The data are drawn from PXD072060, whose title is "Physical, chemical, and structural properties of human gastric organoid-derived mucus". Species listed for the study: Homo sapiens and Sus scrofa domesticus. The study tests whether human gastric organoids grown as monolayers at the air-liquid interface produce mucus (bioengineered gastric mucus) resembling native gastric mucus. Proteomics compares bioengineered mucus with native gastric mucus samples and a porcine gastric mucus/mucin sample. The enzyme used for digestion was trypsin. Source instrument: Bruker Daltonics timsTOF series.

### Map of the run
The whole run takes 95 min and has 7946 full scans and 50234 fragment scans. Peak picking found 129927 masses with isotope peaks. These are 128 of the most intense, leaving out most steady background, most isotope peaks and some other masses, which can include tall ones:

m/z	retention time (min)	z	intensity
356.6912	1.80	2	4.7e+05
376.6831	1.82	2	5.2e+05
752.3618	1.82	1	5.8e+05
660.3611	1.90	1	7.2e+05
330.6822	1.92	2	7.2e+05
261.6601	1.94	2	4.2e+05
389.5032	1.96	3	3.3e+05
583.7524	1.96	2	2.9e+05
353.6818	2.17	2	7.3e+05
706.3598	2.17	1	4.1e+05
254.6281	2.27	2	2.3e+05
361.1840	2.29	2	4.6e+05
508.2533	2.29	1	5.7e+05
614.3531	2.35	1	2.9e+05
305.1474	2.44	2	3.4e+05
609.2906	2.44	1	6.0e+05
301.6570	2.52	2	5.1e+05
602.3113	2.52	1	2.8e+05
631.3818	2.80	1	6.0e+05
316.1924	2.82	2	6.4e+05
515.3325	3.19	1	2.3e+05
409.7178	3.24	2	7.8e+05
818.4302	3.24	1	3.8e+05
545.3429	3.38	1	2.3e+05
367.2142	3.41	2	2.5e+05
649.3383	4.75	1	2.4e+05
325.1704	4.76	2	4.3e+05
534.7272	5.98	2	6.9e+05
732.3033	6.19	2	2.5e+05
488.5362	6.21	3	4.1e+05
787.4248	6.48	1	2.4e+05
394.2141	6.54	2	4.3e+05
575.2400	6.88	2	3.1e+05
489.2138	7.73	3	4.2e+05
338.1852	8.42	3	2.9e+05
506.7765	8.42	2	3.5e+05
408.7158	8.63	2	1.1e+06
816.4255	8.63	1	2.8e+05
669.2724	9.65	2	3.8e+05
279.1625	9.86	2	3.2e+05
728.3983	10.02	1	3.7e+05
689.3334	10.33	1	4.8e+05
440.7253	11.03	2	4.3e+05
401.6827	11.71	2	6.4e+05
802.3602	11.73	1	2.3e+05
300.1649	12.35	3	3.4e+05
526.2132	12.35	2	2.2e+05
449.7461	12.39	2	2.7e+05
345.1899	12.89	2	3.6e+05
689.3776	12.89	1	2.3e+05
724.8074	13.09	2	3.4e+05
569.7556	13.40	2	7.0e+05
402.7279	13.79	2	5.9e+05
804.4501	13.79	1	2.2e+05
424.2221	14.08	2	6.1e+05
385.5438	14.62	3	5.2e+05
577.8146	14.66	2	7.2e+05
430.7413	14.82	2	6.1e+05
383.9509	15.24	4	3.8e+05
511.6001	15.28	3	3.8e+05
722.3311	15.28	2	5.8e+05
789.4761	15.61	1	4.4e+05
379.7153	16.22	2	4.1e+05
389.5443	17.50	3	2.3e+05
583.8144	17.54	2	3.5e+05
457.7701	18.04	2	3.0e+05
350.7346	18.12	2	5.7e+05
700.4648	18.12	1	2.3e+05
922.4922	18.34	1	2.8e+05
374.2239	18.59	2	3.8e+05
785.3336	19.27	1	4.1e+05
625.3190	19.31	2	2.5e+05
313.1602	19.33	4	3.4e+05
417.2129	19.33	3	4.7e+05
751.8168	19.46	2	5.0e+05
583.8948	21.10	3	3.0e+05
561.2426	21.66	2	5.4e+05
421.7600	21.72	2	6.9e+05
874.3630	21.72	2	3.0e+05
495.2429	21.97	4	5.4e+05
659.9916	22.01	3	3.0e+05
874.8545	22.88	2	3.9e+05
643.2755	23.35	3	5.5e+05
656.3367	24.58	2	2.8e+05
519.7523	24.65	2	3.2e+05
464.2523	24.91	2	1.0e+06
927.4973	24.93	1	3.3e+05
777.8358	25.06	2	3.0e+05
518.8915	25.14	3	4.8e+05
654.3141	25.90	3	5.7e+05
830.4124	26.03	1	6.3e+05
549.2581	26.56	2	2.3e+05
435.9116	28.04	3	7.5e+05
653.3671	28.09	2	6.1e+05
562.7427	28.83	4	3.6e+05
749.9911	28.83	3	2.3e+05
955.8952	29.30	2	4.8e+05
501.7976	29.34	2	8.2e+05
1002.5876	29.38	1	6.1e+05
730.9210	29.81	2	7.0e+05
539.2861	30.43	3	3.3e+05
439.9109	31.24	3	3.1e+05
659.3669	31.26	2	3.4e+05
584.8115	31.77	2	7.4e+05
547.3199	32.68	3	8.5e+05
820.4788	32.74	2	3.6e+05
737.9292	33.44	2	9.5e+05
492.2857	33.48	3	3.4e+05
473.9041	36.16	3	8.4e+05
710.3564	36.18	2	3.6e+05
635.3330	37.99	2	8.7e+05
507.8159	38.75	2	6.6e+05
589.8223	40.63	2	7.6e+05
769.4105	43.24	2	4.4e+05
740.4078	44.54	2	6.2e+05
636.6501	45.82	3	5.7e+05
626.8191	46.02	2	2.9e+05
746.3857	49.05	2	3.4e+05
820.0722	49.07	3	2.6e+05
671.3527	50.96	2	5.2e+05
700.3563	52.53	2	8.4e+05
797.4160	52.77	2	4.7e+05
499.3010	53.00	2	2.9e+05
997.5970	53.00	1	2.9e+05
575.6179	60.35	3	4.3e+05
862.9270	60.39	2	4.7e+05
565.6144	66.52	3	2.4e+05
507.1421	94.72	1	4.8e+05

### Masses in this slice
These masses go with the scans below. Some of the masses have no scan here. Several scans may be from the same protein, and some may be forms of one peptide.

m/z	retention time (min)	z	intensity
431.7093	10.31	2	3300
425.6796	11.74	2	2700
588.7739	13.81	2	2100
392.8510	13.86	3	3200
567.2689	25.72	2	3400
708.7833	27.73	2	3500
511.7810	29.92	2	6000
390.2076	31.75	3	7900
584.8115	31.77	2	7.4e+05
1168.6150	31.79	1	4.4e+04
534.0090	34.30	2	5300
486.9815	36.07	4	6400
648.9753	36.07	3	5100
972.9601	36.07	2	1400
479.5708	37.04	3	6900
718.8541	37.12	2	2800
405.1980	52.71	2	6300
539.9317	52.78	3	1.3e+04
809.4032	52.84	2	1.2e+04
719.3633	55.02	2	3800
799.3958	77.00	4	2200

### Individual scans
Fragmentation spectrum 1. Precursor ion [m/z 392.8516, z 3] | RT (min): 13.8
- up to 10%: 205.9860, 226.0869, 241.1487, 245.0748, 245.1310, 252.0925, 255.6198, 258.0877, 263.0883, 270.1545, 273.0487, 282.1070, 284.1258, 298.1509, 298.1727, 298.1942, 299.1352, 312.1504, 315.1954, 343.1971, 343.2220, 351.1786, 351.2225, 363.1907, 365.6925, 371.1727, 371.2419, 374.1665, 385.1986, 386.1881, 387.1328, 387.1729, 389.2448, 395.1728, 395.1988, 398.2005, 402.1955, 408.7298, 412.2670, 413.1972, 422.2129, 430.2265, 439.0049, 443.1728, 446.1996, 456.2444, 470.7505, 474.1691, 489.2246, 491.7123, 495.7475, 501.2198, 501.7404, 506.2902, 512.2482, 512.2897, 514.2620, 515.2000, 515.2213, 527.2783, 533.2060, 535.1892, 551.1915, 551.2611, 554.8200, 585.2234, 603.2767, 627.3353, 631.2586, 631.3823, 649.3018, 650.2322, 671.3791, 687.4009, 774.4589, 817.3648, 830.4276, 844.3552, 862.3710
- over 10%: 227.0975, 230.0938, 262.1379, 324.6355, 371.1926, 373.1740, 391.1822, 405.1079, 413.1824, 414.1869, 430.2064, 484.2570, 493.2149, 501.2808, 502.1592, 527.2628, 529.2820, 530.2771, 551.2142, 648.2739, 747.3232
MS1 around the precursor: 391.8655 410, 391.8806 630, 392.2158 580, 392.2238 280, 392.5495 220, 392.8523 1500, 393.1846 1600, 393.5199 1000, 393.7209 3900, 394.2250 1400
Fragment annotation: internal-PC(+57.02)-CO (230.0938), internal-ED (245.0748), internal-PC(+57.02) (258.0877), y2 (262.1379), b2-NH3 (298.1509), y5 2+ (324.6355), internal-KDV (343.1971), y3-H2O (373.1740), y6 2+ (374.1665), internal-PC(+57.02)E (387.1328), prec-NH3 3+ (387.1729), y3 (391.1822), internal-C(+57.02)ED (405.1079), b3-NH3 (413.1824), b3 (430.2064), a4 (501.2808), internal-PC(+57.02)ED (502.1592), b4-NH3 (512.2482), b4 (529.2820), y4-H2O (533.2060), y4 (551.2142), y5 (648.2739), y6 (747.3232), y7-H2O (844.3552), y7 (862.3710)
Peptide matches:
  WKDVPC(+57.02)EDK (99%)
Protein: Lithostathine-1-alpha (REG1A, P05451)

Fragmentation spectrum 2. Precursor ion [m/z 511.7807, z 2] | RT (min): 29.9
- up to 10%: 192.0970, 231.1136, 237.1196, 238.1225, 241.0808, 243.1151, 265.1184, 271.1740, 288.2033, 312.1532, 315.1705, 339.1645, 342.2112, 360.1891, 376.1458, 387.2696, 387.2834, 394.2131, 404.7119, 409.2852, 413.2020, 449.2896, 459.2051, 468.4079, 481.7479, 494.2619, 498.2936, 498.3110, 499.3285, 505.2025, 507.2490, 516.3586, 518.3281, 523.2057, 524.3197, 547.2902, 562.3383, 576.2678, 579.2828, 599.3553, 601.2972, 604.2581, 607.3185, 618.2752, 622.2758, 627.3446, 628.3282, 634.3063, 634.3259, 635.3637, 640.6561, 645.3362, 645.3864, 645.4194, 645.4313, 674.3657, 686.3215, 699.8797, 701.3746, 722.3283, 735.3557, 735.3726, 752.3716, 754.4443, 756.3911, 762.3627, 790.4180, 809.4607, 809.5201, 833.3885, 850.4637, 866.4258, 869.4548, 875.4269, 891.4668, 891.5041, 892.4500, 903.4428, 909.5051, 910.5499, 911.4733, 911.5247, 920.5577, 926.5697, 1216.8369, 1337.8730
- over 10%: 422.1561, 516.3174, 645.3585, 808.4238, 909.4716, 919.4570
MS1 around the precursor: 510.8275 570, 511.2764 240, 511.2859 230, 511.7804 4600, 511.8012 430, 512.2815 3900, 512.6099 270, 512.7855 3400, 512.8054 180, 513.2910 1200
Fragment annotation: no ion series assigned
Peptide matches: no confident match

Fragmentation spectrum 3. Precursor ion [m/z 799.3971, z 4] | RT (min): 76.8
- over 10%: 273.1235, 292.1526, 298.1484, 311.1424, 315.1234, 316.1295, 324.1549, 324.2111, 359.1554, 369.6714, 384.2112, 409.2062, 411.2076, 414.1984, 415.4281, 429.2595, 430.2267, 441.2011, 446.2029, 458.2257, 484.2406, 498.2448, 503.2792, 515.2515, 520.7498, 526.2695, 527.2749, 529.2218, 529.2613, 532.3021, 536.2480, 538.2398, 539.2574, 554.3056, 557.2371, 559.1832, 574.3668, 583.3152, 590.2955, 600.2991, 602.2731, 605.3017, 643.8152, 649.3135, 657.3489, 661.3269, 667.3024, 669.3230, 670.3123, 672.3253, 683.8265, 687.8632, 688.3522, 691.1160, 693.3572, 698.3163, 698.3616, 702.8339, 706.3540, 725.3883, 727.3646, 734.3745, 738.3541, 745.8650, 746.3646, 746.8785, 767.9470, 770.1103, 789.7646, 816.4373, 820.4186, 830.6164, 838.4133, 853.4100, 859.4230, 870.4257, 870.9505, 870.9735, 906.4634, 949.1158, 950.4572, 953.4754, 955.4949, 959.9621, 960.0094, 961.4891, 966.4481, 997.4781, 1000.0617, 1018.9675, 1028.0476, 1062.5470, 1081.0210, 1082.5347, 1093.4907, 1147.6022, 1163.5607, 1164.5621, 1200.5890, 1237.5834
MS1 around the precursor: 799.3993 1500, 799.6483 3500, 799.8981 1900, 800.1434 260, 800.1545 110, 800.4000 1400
Fragment annotation: b4 (359.1554), internal-PPDV (409.2062), internal-PDVE (441.2011), b5 (458.2257), b6 (515.2515), internal-PMSLP (526.2695), y4 (536.2480), b7 (602.2731), y12 2+ (745.8650), y12 2+ M+1 (746.3646), y7 (953.4754), y16 2+ (959.9621), b12 (1163.5607), y9-NH3 (1164.5621)
Peptide matches:
  GTEAVGSTFLEAIPMSLPPDVEFNRPFLC(+57.02) (80%)
  anything else (20%)
Protein: Alpha-1-antiproteinase (SERPINA1, P34955, Bos taurus), a common contaminant, if the peptide is right

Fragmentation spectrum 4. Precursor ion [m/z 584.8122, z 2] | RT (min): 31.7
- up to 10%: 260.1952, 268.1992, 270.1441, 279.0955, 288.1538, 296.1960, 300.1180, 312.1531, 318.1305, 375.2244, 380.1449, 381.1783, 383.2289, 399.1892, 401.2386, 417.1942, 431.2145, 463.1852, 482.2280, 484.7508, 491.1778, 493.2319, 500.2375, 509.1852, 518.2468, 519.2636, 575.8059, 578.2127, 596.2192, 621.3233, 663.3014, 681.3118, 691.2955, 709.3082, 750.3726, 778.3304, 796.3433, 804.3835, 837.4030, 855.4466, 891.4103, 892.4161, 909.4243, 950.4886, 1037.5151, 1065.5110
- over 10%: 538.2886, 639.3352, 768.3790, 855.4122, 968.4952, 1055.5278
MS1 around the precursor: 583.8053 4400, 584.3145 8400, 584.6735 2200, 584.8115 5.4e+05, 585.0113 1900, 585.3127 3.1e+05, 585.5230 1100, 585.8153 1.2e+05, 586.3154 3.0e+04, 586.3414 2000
Fragment annotation: y2 (260.1952), internal-SIS-H2O (270.1441), internal-YD (279.0955), internal-SIS (288.1538), b3-H2O (296.1960), internal-SET-H2O (300.1180), internal-SET (318.1305), y3 (375.2244), internal-TYD (380.1449), b4-H2O (383.2289), b4 (401.2386), internal-ISET (431.2145), y8 2+ (484.7508), internal-TYDL (493.2319), internal-ETYD (509.1852), y9-H2O 2+ (519.2636), y4 (538.2886), prec-H2O 2+ (575.8059), y5-H2O (621.3233), y5 (639.3352), y6-H2O (750.3726), y6 (768.3790), y7-H2O (837.4030), y7 (855.4122), b8-H2O (891.4103), b8-H2O M+1 (892.4161), b8 (909.4243), y8-H2O (950.4886), y8 (968.4952), y9-H2O (1037.5151), y9 (1055.5278)
Peptide matches:
  LSISETYDLK (99%)
Protein: Alpha-1-antiproteinase (SERPINA1, P34955, Bos taurus), a common contaminant

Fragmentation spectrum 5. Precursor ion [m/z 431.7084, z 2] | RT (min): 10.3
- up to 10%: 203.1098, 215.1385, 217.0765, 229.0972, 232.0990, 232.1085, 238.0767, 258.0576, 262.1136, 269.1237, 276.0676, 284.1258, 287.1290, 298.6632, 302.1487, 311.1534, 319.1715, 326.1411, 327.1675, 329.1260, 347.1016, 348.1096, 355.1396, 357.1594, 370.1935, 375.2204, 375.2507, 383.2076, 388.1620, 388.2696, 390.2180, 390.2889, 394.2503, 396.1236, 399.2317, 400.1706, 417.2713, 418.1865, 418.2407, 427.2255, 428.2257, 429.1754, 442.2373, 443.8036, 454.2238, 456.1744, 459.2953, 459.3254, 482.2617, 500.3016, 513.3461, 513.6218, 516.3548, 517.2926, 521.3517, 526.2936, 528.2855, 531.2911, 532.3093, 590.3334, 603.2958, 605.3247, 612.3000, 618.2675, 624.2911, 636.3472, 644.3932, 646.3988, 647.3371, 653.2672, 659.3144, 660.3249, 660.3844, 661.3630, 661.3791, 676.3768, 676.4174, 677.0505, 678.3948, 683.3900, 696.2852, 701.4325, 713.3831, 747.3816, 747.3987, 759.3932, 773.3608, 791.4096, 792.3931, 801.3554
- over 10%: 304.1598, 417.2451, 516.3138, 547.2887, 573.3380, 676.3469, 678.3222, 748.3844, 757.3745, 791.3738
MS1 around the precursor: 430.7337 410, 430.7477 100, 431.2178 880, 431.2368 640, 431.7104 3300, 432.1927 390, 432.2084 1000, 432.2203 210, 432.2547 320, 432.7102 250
Fragment annotation: y2 (304.1598), b3 (347.1016), y3-H2O (399.2317), y3 (417.2451), y4 (516.3138), y5-NH3 (659.3144), y5 (676.3469), y6-H2O (773.3608), y6 (791.3738)
Peptide matches:
  ADC(+57.02)VLER (99%)
Protein: Cartilage oligomeric matrix protein (COMP, P49747)

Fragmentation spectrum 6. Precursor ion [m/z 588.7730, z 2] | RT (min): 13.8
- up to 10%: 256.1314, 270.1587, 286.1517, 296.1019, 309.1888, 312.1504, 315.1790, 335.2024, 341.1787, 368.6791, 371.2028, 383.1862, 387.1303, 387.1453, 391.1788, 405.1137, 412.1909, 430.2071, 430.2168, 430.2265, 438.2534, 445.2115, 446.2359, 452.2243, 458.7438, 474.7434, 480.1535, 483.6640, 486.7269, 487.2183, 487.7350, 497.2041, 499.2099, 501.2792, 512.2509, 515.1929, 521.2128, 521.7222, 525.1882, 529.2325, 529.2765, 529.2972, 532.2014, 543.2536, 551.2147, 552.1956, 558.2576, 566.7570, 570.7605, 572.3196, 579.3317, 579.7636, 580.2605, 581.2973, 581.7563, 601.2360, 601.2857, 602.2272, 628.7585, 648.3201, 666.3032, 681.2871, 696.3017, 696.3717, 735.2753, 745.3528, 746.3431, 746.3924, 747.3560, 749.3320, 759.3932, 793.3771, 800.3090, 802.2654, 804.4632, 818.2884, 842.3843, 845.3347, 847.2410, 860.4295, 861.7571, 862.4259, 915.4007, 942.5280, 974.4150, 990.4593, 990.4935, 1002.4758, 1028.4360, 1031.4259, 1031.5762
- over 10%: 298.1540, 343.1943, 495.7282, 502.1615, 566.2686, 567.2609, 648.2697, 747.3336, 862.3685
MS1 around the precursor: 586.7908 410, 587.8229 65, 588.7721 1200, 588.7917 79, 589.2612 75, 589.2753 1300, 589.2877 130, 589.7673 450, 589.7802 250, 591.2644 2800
The same neutral mass as scan 1, in a different charge state and at about the same time. The peaks in common include scan 1's b3, b4, y3, y4, y5, y6 and y7.
Fragment annotation: b2-NH3 (298.1540), b2 (315.1790), internal-KDV (343.1943), internal-PC(+57.02)E (387.1303), y3 (391.1788), b3-H2O (412.1909), b3 (430.2071), y8-H2O 2+ (486.7269), y8-NH3 2+ (487.2183), y8 2+ (495.7282), a4 (501.2792), internal-PC(+57.02)ED (502.1615), b4-NH3 (512.2509), b4 (529.2765), y4 (551.2147), prec-H2O 2+ (579.7636), prec-NH3 2+ (580.2605), y5 (648.2697), y6 (747.3336), y7-NH3 (845.3347), y7 (862.3685), b7 (915.4007), y8 (990.4593)
Peptide matches:
  WKDVPC(+57.02)EDK (99%)
Protein: Lithostathine-1-alpha (REG1A, P05451)

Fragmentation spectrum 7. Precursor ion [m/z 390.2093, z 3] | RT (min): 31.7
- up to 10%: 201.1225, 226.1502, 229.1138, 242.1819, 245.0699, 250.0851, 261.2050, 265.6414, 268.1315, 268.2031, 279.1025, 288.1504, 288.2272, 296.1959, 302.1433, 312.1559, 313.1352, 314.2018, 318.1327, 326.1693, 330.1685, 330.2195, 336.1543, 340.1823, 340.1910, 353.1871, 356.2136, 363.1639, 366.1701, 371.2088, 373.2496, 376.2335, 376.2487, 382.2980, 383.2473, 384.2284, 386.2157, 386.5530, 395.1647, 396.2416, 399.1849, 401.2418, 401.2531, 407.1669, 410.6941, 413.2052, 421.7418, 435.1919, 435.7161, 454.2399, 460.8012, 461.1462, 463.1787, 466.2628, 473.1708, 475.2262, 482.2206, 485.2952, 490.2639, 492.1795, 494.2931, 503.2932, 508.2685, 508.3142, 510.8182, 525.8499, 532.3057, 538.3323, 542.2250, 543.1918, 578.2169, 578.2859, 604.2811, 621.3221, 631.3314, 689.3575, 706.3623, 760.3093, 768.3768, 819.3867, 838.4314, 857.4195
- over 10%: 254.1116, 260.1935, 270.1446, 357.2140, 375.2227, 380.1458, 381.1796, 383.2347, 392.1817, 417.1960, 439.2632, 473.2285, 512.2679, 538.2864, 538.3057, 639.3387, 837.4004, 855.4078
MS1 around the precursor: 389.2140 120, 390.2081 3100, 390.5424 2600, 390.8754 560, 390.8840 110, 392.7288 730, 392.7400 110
Same neutral mass as scan 4, at another charge and at about the same time. Shared peaks include that scan's b4, y2, y3, y4, y5, y6 and y7.
Fragment annotation: b2 (201.1225), y2 (260.1935), b3-H2O (296.1959), b3 (314.2018), y3-H2O (357.2140), y3 (375.2227), internal-TYD (380.1458), b4-H2O (383.2347), internal-YDL (392.1817), b4 (401.2418), internal-SISE (417.1960), b5-H2O (512.2679), y4 (538.2864), y5-H2O (621.3221), b6 (631.3314), y5 (639.3387), y6 (768.3768), y7-H2O (837.4004), y7 (855.4078)
Peptide matches:
  LSISETYDLK (99%)
Protein: Alpha-1-antiproteinase (SERPINA1, P34955, Bos taurus), a common contaminant

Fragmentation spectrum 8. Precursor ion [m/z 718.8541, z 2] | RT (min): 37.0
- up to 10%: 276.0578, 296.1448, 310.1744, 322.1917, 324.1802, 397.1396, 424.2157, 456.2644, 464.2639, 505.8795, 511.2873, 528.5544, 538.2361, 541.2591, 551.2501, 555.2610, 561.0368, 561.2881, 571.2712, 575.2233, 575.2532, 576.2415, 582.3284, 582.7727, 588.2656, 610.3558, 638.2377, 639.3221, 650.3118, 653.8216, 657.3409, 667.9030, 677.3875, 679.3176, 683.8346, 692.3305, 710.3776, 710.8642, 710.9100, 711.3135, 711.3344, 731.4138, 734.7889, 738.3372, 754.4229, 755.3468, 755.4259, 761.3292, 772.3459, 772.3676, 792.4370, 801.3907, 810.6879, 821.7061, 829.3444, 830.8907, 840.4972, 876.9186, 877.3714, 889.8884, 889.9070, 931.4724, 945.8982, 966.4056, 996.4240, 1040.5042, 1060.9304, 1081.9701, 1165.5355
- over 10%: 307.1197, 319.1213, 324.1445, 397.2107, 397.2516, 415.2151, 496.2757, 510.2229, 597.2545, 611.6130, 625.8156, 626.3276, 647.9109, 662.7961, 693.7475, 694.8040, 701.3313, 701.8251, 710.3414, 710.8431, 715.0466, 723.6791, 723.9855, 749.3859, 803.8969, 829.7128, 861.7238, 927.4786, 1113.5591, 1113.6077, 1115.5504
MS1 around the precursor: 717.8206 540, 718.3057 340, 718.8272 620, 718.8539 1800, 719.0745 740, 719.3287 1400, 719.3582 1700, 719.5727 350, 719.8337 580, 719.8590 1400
Fragment annotation: a2 (296.1448), y2 (310.1744), b2 (324.1445), y3 (397.2107), y4 (496.2757), b3 (510.2229), b10-H2O 2+ (555.2610), b4 (597.2545), y11 2+ (625.8156), prec-NH3 2+ (710.3414), prec-NH3 2+ M+1 (710.8431), y9 (927.4786), b9 (1040.5042), y10 (1113.5591)
Peptide matches:
  WHWSSGSLVSYK (99%)
Protein: Lithostathine-1-alpha (REG1A, P05451) (or a close relative)

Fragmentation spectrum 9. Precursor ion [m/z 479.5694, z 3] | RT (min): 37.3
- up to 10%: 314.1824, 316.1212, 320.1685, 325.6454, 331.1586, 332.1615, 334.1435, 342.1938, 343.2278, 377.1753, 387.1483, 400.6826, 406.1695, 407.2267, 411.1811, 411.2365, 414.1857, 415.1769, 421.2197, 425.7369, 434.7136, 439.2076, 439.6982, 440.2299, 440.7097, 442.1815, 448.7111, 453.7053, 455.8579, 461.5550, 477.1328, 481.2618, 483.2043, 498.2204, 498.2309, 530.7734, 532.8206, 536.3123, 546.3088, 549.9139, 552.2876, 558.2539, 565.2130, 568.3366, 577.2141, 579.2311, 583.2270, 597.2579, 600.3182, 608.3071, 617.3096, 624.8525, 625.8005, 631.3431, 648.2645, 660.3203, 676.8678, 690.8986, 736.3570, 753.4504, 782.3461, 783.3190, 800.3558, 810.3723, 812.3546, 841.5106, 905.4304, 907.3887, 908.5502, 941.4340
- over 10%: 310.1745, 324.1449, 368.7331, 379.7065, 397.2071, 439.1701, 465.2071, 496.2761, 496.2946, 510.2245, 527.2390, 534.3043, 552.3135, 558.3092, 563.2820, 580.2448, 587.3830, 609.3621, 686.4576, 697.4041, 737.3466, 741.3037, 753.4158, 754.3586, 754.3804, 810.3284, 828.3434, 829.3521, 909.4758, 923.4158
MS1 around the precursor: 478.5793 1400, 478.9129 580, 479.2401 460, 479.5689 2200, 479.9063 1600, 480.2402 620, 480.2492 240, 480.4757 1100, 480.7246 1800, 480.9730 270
The same neutral mass as scan 8, in a different charge state and at about the same time. The peaks in common include scan 8's b2, b3, b4, y2, y3, y4 and y11 2+.
Fragment annotation: y2 (310.1745), b2 (324.1449), y3 (397.2071), y4 (496.2761), b3 (510.2245), b4 (597.2579), y5 (609.3621), y11-NH3 2+ (617.3096), y11 2+ (625.8005), b6 (741.3037), y7 (753.4158), b7-H2O (810.3284), b7 (828.3434), y9-H2O (909.4758), b8-H2O (923.4158), b8 (941.4340)
Peptide matches:
  WHWSSGSLVSYK (99%)
Protein: Lithostathine-1-alpha (REG1A, P05451) (or a close relative)

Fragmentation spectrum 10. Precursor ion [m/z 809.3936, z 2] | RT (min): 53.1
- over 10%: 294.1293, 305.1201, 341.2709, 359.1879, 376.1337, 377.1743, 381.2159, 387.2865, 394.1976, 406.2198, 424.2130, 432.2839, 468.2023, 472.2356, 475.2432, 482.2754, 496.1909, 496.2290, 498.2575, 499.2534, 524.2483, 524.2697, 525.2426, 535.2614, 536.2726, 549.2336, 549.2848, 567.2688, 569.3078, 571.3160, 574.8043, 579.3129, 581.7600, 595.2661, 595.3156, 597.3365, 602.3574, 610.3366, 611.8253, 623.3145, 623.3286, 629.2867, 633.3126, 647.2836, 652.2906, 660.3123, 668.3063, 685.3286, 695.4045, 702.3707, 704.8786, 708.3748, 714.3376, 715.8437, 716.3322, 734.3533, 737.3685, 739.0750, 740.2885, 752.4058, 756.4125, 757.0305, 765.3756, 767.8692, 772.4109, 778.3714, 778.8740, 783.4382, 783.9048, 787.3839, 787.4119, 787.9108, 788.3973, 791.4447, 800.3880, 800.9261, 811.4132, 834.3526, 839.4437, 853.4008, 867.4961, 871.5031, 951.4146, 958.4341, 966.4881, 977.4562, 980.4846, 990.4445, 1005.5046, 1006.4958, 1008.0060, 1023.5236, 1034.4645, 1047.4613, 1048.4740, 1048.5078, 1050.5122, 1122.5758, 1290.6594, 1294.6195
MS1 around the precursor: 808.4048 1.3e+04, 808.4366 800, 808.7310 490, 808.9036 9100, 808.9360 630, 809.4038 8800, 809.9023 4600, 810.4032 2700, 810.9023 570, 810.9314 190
Fragment annotation: y3 (377.1743), a5 (468.2023), y8-NH3 2+ (475.2432), b5 (496.1909), y4 (524.2483), a6 (567.2688), b6 (595.2661), y5 (623.3145), b7 (652.2906), y13 2+ (716.3322), y6-H2O (734.3533), b8 (765.3756), prec-H2O 2+ (800.3880), y7 (853.4008), y8 (966.4881), b10-H2O (977.4562), y9-H2O (1005.5046), y9-NH3 (1006.4958), y9 (1023.5236), y10 (1122.5758)
Peptide matches:
  SVLGDVGITEVFSDR plus an aluminium ion in place of three protons (+23.958 Da), site not determined (90%)
Protein: Alpha-1-antiproteinase (SERPINA1, P34955, Bos taurus), a common contaminant

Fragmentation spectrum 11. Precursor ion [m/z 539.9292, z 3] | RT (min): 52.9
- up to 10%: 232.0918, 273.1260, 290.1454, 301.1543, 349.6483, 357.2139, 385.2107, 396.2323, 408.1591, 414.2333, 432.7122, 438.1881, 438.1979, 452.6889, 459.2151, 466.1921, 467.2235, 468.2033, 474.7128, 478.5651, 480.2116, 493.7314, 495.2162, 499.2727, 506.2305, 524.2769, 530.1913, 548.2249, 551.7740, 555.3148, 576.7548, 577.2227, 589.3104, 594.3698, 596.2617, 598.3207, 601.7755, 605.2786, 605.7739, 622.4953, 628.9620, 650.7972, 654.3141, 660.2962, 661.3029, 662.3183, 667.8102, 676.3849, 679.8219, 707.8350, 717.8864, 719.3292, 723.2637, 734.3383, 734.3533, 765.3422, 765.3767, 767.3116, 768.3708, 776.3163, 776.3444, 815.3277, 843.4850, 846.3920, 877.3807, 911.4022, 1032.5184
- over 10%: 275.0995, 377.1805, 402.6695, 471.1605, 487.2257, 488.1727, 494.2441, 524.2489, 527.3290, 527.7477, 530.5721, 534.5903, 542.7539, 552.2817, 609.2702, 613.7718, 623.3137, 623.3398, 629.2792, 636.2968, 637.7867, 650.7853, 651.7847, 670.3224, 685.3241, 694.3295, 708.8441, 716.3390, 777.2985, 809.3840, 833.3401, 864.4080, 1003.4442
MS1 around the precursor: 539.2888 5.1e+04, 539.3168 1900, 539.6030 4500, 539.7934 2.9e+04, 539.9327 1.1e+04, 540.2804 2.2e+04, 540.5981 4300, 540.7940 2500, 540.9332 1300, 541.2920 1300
The same neutral mass as scan 10, in a different charge state and at about the same time. Recurring here: scan 10's b8, y3, y4, y5 and y13 2+.
Fragment annotation: y2 (290.1454), b4 (357.2139), y3 (377.1805), y4-H2O (506.2305), y4 (524.2489), y5 (623.3137), y12-H2O 2+ (650.7853), y13-NH3 2+ (707.8350), y13 2+ (716.3390), y6-H2O (734.3533), b8 (765.3767)
Peptide matches:
  SVLGDVGITEVFSDR + an aluminium ion in place of three protons (+23.958 Da) (site open) (90%)
Protein: Alpha-1-antiproteinase (SERPINA1, P34955, Bos taurus), a common contaminant

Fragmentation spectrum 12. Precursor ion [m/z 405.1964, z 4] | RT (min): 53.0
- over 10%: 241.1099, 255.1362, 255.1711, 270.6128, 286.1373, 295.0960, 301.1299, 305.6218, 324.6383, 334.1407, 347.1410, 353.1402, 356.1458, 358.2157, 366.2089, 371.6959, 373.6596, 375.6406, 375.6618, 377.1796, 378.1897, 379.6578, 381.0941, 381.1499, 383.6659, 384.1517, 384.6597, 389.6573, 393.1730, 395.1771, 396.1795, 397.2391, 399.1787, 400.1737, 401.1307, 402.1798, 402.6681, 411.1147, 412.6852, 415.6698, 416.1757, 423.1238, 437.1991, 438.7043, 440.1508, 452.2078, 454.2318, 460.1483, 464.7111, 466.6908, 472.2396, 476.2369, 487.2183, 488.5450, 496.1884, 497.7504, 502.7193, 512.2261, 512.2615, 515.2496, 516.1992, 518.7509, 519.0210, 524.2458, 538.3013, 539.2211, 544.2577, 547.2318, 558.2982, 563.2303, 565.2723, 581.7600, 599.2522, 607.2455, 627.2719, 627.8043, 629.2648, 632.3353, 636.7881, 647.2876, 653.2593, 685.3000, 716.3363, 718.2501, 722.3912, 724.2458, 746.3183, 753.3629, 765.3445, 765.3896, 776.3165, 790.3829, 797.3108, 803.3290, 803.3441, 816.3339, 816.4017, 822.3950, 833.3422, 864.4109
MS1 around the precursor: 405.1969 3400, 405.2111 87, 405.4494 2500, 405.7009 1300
Fragment annotation: y3 (377.1796), y6-H2O 2+ (379.6578), b5-H2O (454.2318), b5 (472.2396), y8-NH3 2+ (487.2183), y4 (524.2458), y13 2+ (716.3363), y6 (776.3165)
Peptide matches:
  SVLGDVGITEVFSDR and an aluminium ion in place of three protons (+23.958 Da), position not fixed by the fragments (40%)
  anything else (60%)
Protein: Alpha-1-antiproteinase (SERPINA1, P34955, Bos taurus), a common contaminant, if the peptide is right

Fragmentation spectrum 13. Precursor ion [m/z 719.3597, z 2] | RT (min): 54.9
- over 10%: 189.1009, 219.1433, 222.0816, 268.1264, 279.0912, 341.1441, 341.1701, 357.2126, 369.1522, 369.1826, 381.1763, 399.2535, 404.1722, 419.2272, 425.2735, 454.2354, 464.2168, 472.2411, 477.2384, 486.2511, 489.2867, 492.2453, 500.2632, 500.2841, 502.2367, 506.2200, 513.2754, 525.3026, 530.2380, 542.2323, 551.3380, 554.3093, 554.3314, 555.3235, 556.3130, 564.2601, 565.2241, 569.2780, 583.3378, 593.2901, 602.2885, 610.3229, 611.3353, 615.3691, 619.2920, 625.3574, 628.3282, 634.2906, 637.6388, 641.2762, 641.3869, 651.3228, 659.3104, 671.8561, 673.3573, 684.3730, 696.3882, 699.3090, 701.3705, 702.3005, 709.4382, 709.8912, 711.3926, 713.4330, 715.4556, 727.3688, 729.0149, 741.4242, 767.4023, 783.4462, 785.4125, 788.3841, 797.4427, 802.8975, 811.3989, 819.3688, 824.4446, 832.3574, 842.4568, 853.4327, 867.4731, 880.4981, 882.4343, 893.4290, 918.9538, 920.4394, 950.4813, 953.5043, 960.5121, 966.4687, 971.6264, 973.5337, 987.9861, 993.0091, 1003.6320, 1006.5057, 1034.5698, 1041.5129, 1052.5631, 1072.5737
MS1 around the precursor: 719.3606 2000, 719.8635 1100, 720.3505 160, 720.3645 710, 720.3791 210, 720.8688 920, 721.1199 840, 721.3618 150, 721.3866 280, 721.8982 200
Fragment annotation: b4 (357.2126), b5-H2O (454.2354), b5 (472.2411), b7-H2O (610.3229), b7 (628.3282), b8 (741.4242), b9-H2O (824.4446), b9 (842.4568), b10-H2O (953.5043), y9 (966.4687), b11-H2O (1052.5631)
Peptide matches:
  SVLGDVGITEVFSD (30%)
  anything else (70%)
Protein: Alpha-1-antiproteinase (SERPINA1, P34955, Bos taurus), a common contaminant, if the peptide is right

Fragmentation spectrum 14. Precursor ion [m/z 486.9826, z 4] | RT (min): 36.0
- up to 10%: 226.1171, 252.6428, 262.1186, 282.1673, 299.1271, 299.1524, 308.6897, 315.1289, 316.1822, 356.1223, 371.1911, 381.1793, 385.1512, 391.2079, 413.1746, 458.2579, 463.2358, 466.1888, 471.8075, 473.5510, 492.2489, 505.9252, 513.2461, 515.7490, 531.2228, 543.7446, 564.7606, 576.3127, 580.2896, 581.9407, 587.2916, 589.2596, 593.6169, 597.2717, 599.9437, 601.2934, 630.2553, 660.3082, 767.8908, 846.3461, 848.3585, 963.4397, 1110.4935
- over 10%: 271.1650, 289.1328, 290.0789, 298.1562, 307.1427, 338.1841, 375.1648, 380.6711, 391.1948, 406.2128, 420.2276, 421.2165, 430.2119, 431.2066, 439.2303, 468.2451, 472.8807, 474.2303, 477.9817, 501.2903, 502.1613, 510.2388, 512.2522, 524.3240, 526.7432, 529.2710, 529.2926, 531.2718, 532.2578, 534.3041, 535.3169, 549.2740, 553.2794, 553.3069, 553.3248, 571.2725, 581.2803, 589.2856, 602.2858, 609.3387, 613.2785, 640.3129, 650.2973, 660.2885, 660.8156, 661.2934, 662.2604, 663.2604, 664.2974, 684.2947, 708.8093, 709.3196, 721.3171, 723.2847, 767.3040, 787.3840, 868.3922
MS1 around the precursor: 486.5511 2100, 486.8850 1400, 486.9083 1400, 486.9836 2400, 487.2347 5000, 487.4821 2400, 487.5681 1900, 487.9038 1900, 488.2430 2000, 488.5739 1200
Relative to scan 1, this peptide measures about 768.37 Da heavier. Shared peaks include scan 1's b3 and b4. Shifted by that mass, divided by the ion's charge: that scan's y5 2+ to 708.8093 (y11 2+ here).
Fragment annotation: y2-H2O (289.1328), b2-NH3 (298.1562), y2 (307.1427), internal-DKF (391.1948), y3 (406.2128), b3-NH3 (413.1746), b3 (430.2119), y11 3+ (472.8807), internal-PC(+57.02)ED (502.1613), b4-NH3 (512.2522), y8 2+ (515.7490), b4 (529.2710), y4 (553.2794), y9-H2O 2+ (571.2725), internal-PC(+57.02)EDK (630.2553), y5 (640.3129), y10 2+ (660.2885), y11 2+ (708.8093), y6 (787.3840)
Peptide matches:
  WKDVPC(+57.02)EDKFSFVC(+57.02)K (99%)
Protein: Lithostathine-1-alpha (REG1A, P05451)

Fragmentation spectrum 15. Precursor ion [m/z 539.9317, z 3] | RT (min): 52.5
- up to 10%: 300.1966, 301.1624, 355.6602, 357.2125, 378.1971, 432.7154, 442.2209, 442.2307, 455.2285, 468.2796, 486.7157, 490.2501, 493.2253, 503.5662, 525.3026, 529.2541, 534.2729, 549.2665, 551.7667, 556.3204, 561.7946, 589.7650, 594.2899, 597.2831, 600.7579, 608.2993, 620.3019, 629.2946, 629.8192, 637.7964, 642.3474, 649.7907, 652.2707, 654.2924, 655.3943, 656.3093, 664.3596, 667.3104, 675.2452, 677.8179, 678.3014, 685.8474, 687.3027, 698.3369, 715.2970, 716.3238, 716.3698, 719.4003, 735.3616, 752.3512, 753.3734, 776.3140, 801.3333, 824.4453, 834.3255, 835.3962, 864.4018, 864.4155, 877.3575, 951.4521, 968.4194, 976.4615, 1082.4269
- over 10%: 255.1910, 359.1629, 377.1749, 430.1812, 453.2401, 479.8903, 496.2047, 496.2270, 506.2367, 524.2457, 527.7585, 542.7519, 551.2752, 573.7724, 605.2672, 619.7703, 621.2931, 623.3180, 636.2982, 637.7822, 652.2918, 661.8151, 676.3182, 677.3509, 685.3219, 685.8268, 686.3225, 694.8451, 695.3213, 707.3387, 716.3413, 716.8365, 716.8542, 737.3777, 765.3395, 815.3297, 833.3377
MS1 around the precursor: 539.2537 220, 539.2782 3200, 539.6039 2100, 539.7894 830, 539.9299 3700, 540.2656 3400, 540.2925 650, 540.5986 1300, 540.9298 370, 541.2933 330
The same neutral mass as scan 10, at another charge. A modification may sit on another residue here, which would move the fragments between the two sites. Recurring here: scan 10's y3, y4, y5 and y13 2+.
Fragment annotation: b3 (300.1966), b4 (357.2125), y3-H2O (359.1629), y3 (377.1749), y7-H2O 2+ (430.1812), y8-H2O 2+ (486.7157), y4-H2O (506.2367), y4 (524.2457), y10 2+ (573.7724), y5 (623.3180), y13-H2O 2+ (707.3387), y13 2+ (716.3413), y13 2+ M+1 (716.8365), y6 (776.3140), b9-H2O (824.4453), y7 (877.3575)
Peptide matches:
  SVLGDVGITEVFSDR with an aluminium ion in place of three protons (+23.958 Da); the site is not settled (90%)
Protein: Alpha-1-antiproteinase (SERPINA1, P34955, Bos taurus), a common contaminant

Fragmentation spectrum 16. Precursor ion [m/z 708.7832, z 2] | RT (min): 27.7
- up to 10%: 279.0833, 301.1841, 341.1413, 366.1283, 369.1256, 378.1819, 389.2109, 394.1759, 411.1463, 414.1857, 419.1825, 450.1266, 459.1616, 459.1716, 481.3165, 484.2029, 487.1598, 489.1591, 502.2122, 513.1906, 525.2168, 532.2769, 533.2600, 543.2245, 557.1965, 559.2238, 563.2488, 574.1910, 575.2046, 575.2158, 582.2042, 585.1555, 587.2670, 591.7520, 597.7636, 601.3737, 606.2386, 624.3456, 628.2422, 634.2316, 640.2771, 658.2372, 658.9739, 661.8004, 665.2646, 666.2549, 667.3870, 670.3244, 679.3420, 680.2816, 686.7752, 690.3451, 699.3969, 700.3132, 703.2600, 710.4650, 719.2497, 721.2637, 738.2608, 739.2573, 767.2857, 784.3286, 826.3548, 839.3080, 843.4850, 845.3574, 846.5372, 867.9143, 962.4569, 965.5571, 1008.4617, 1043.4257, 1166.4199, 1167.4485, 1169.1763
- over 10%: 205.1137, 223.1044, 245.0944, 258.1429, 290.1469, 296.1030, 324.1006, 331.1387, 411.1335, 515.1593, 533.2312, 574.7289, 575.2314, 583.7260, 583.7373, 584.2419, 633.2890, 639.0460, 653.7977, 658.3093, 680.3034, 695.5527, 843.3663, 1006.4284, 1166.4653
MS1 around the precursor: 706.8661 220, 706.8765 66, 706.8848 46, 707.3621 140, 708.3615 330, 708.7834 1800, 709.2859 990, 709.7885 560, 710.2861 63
Fragment annotation: a2 (223.1044), y2 (290.1469), b3 (411.1335), y3 (419.1825), y4 (533.2312), b4 (574.1910), y8-H2O 2+ (574.7289), y8-NH3 2+ (575.2158), y8-H2O 2+ M+1 (575.2314), y8 2+ (583.7373), internal-C(+57.02)YYF (634.2316), y9 2+ (665.2646), y5 (680.3034), b5-H2O (719.2497), y6 (843.3663), y7 (1006.4284), y8 (1166.4653)
Peptide matches:
  SYC(+57.02)YYFNEDR (99%)
Protein: Lithostathine-1-alpha (REG1A, P05451)

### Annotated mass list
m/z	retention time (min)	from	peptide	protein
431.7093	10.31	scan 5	ADC(+57.02)VLER	COMP
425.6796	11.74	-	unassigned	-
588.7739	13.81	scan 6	WKDVPC(+57.02)EDK	REG1A
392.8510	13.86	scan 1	WKDVPC(+57.02)EDK	REG1A
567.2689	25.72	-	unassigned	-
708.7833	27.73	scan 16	SYC(+57.02)YYFNEDR	REG1A
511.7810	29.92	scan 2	unassigned	-
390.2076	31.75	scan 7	LSISETYDLK	SERPINA1 of Bos taurus, a contaminant
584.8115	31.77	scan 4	LSISETYDLK	SERPINA1 of Bos taurus, a contaminant
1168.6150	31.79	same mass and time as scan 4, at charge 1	LSISETYDLK	SERPINA1 of Bos taurus, a contaminant
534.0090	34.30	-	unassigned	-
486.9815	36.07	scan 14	WKDVPC(+57.02)EDKFSFVC(+57.02)K	REG1A
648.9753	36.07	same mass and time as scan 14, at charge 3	WKDVPC(+57.02)EDKFSFVC(+57.02)K	REG1A
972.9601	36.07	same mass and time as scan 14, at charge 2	WKDVPC(+57.02)EDKFSFVC(+57.02)K	REG1A
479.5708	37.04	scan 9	WHWSSGSLVSYK	REG1A (or a close relative)
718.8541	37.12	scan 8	WHWSSGSLVSYK	REG1A (or a close relative)
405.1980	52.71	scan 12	SVLGDVGITEVFSDR and an aluminium ion in place of three protons (+23.958 Da), position not fixed by the fragments (only a guess)	SERPINA1 of Bos taurus, a contaminant, if the peptide is right
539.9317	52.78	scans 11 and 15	SVLGDVGITEVFSDR with an aluminium ion in place of three protons (+23.958 Da) (unlocalised)	SERPINA1 of Bos taurus, a contaminant
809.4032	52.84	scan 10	SVLGDVGITEVFSDR with an aluminium ion in place of three protons (+23.958 Da) (unlocalised)	SERPINA1 of Bos taurus, a contaminant
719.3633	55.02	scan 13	SVLGDVGITEVFSD (only a guess)	SERPINA1 of Bos taurus, a contaminant, if the peptide is right
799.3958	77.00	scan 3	GTEAVGSTFLEAIPMSLPPDVEFNRPFLC(+57.02) (uncertain)	SERPINA1 of Bos taurus, a contaminant, if the peptide is right

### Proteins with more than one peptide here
- Scans 1, 6, 8, 9, 14 and 16: 4 peptides of Lithostathine-1-alpha (REG1A, P05451). These scans cover residues 45-54, 111-122 and 149-163 of its 166 residues. 1 of the peptides could also come from a close relative.
- Scans 4, 7, 10, 11 and 15: 2 peptides of Alpha-1-antiproteinase (SERPINA1, P34955, Bos taurus), a common contaminant. These scans cover residues 313-337 of its 416 residues. Scans 3, 12 and 13 may belong here too.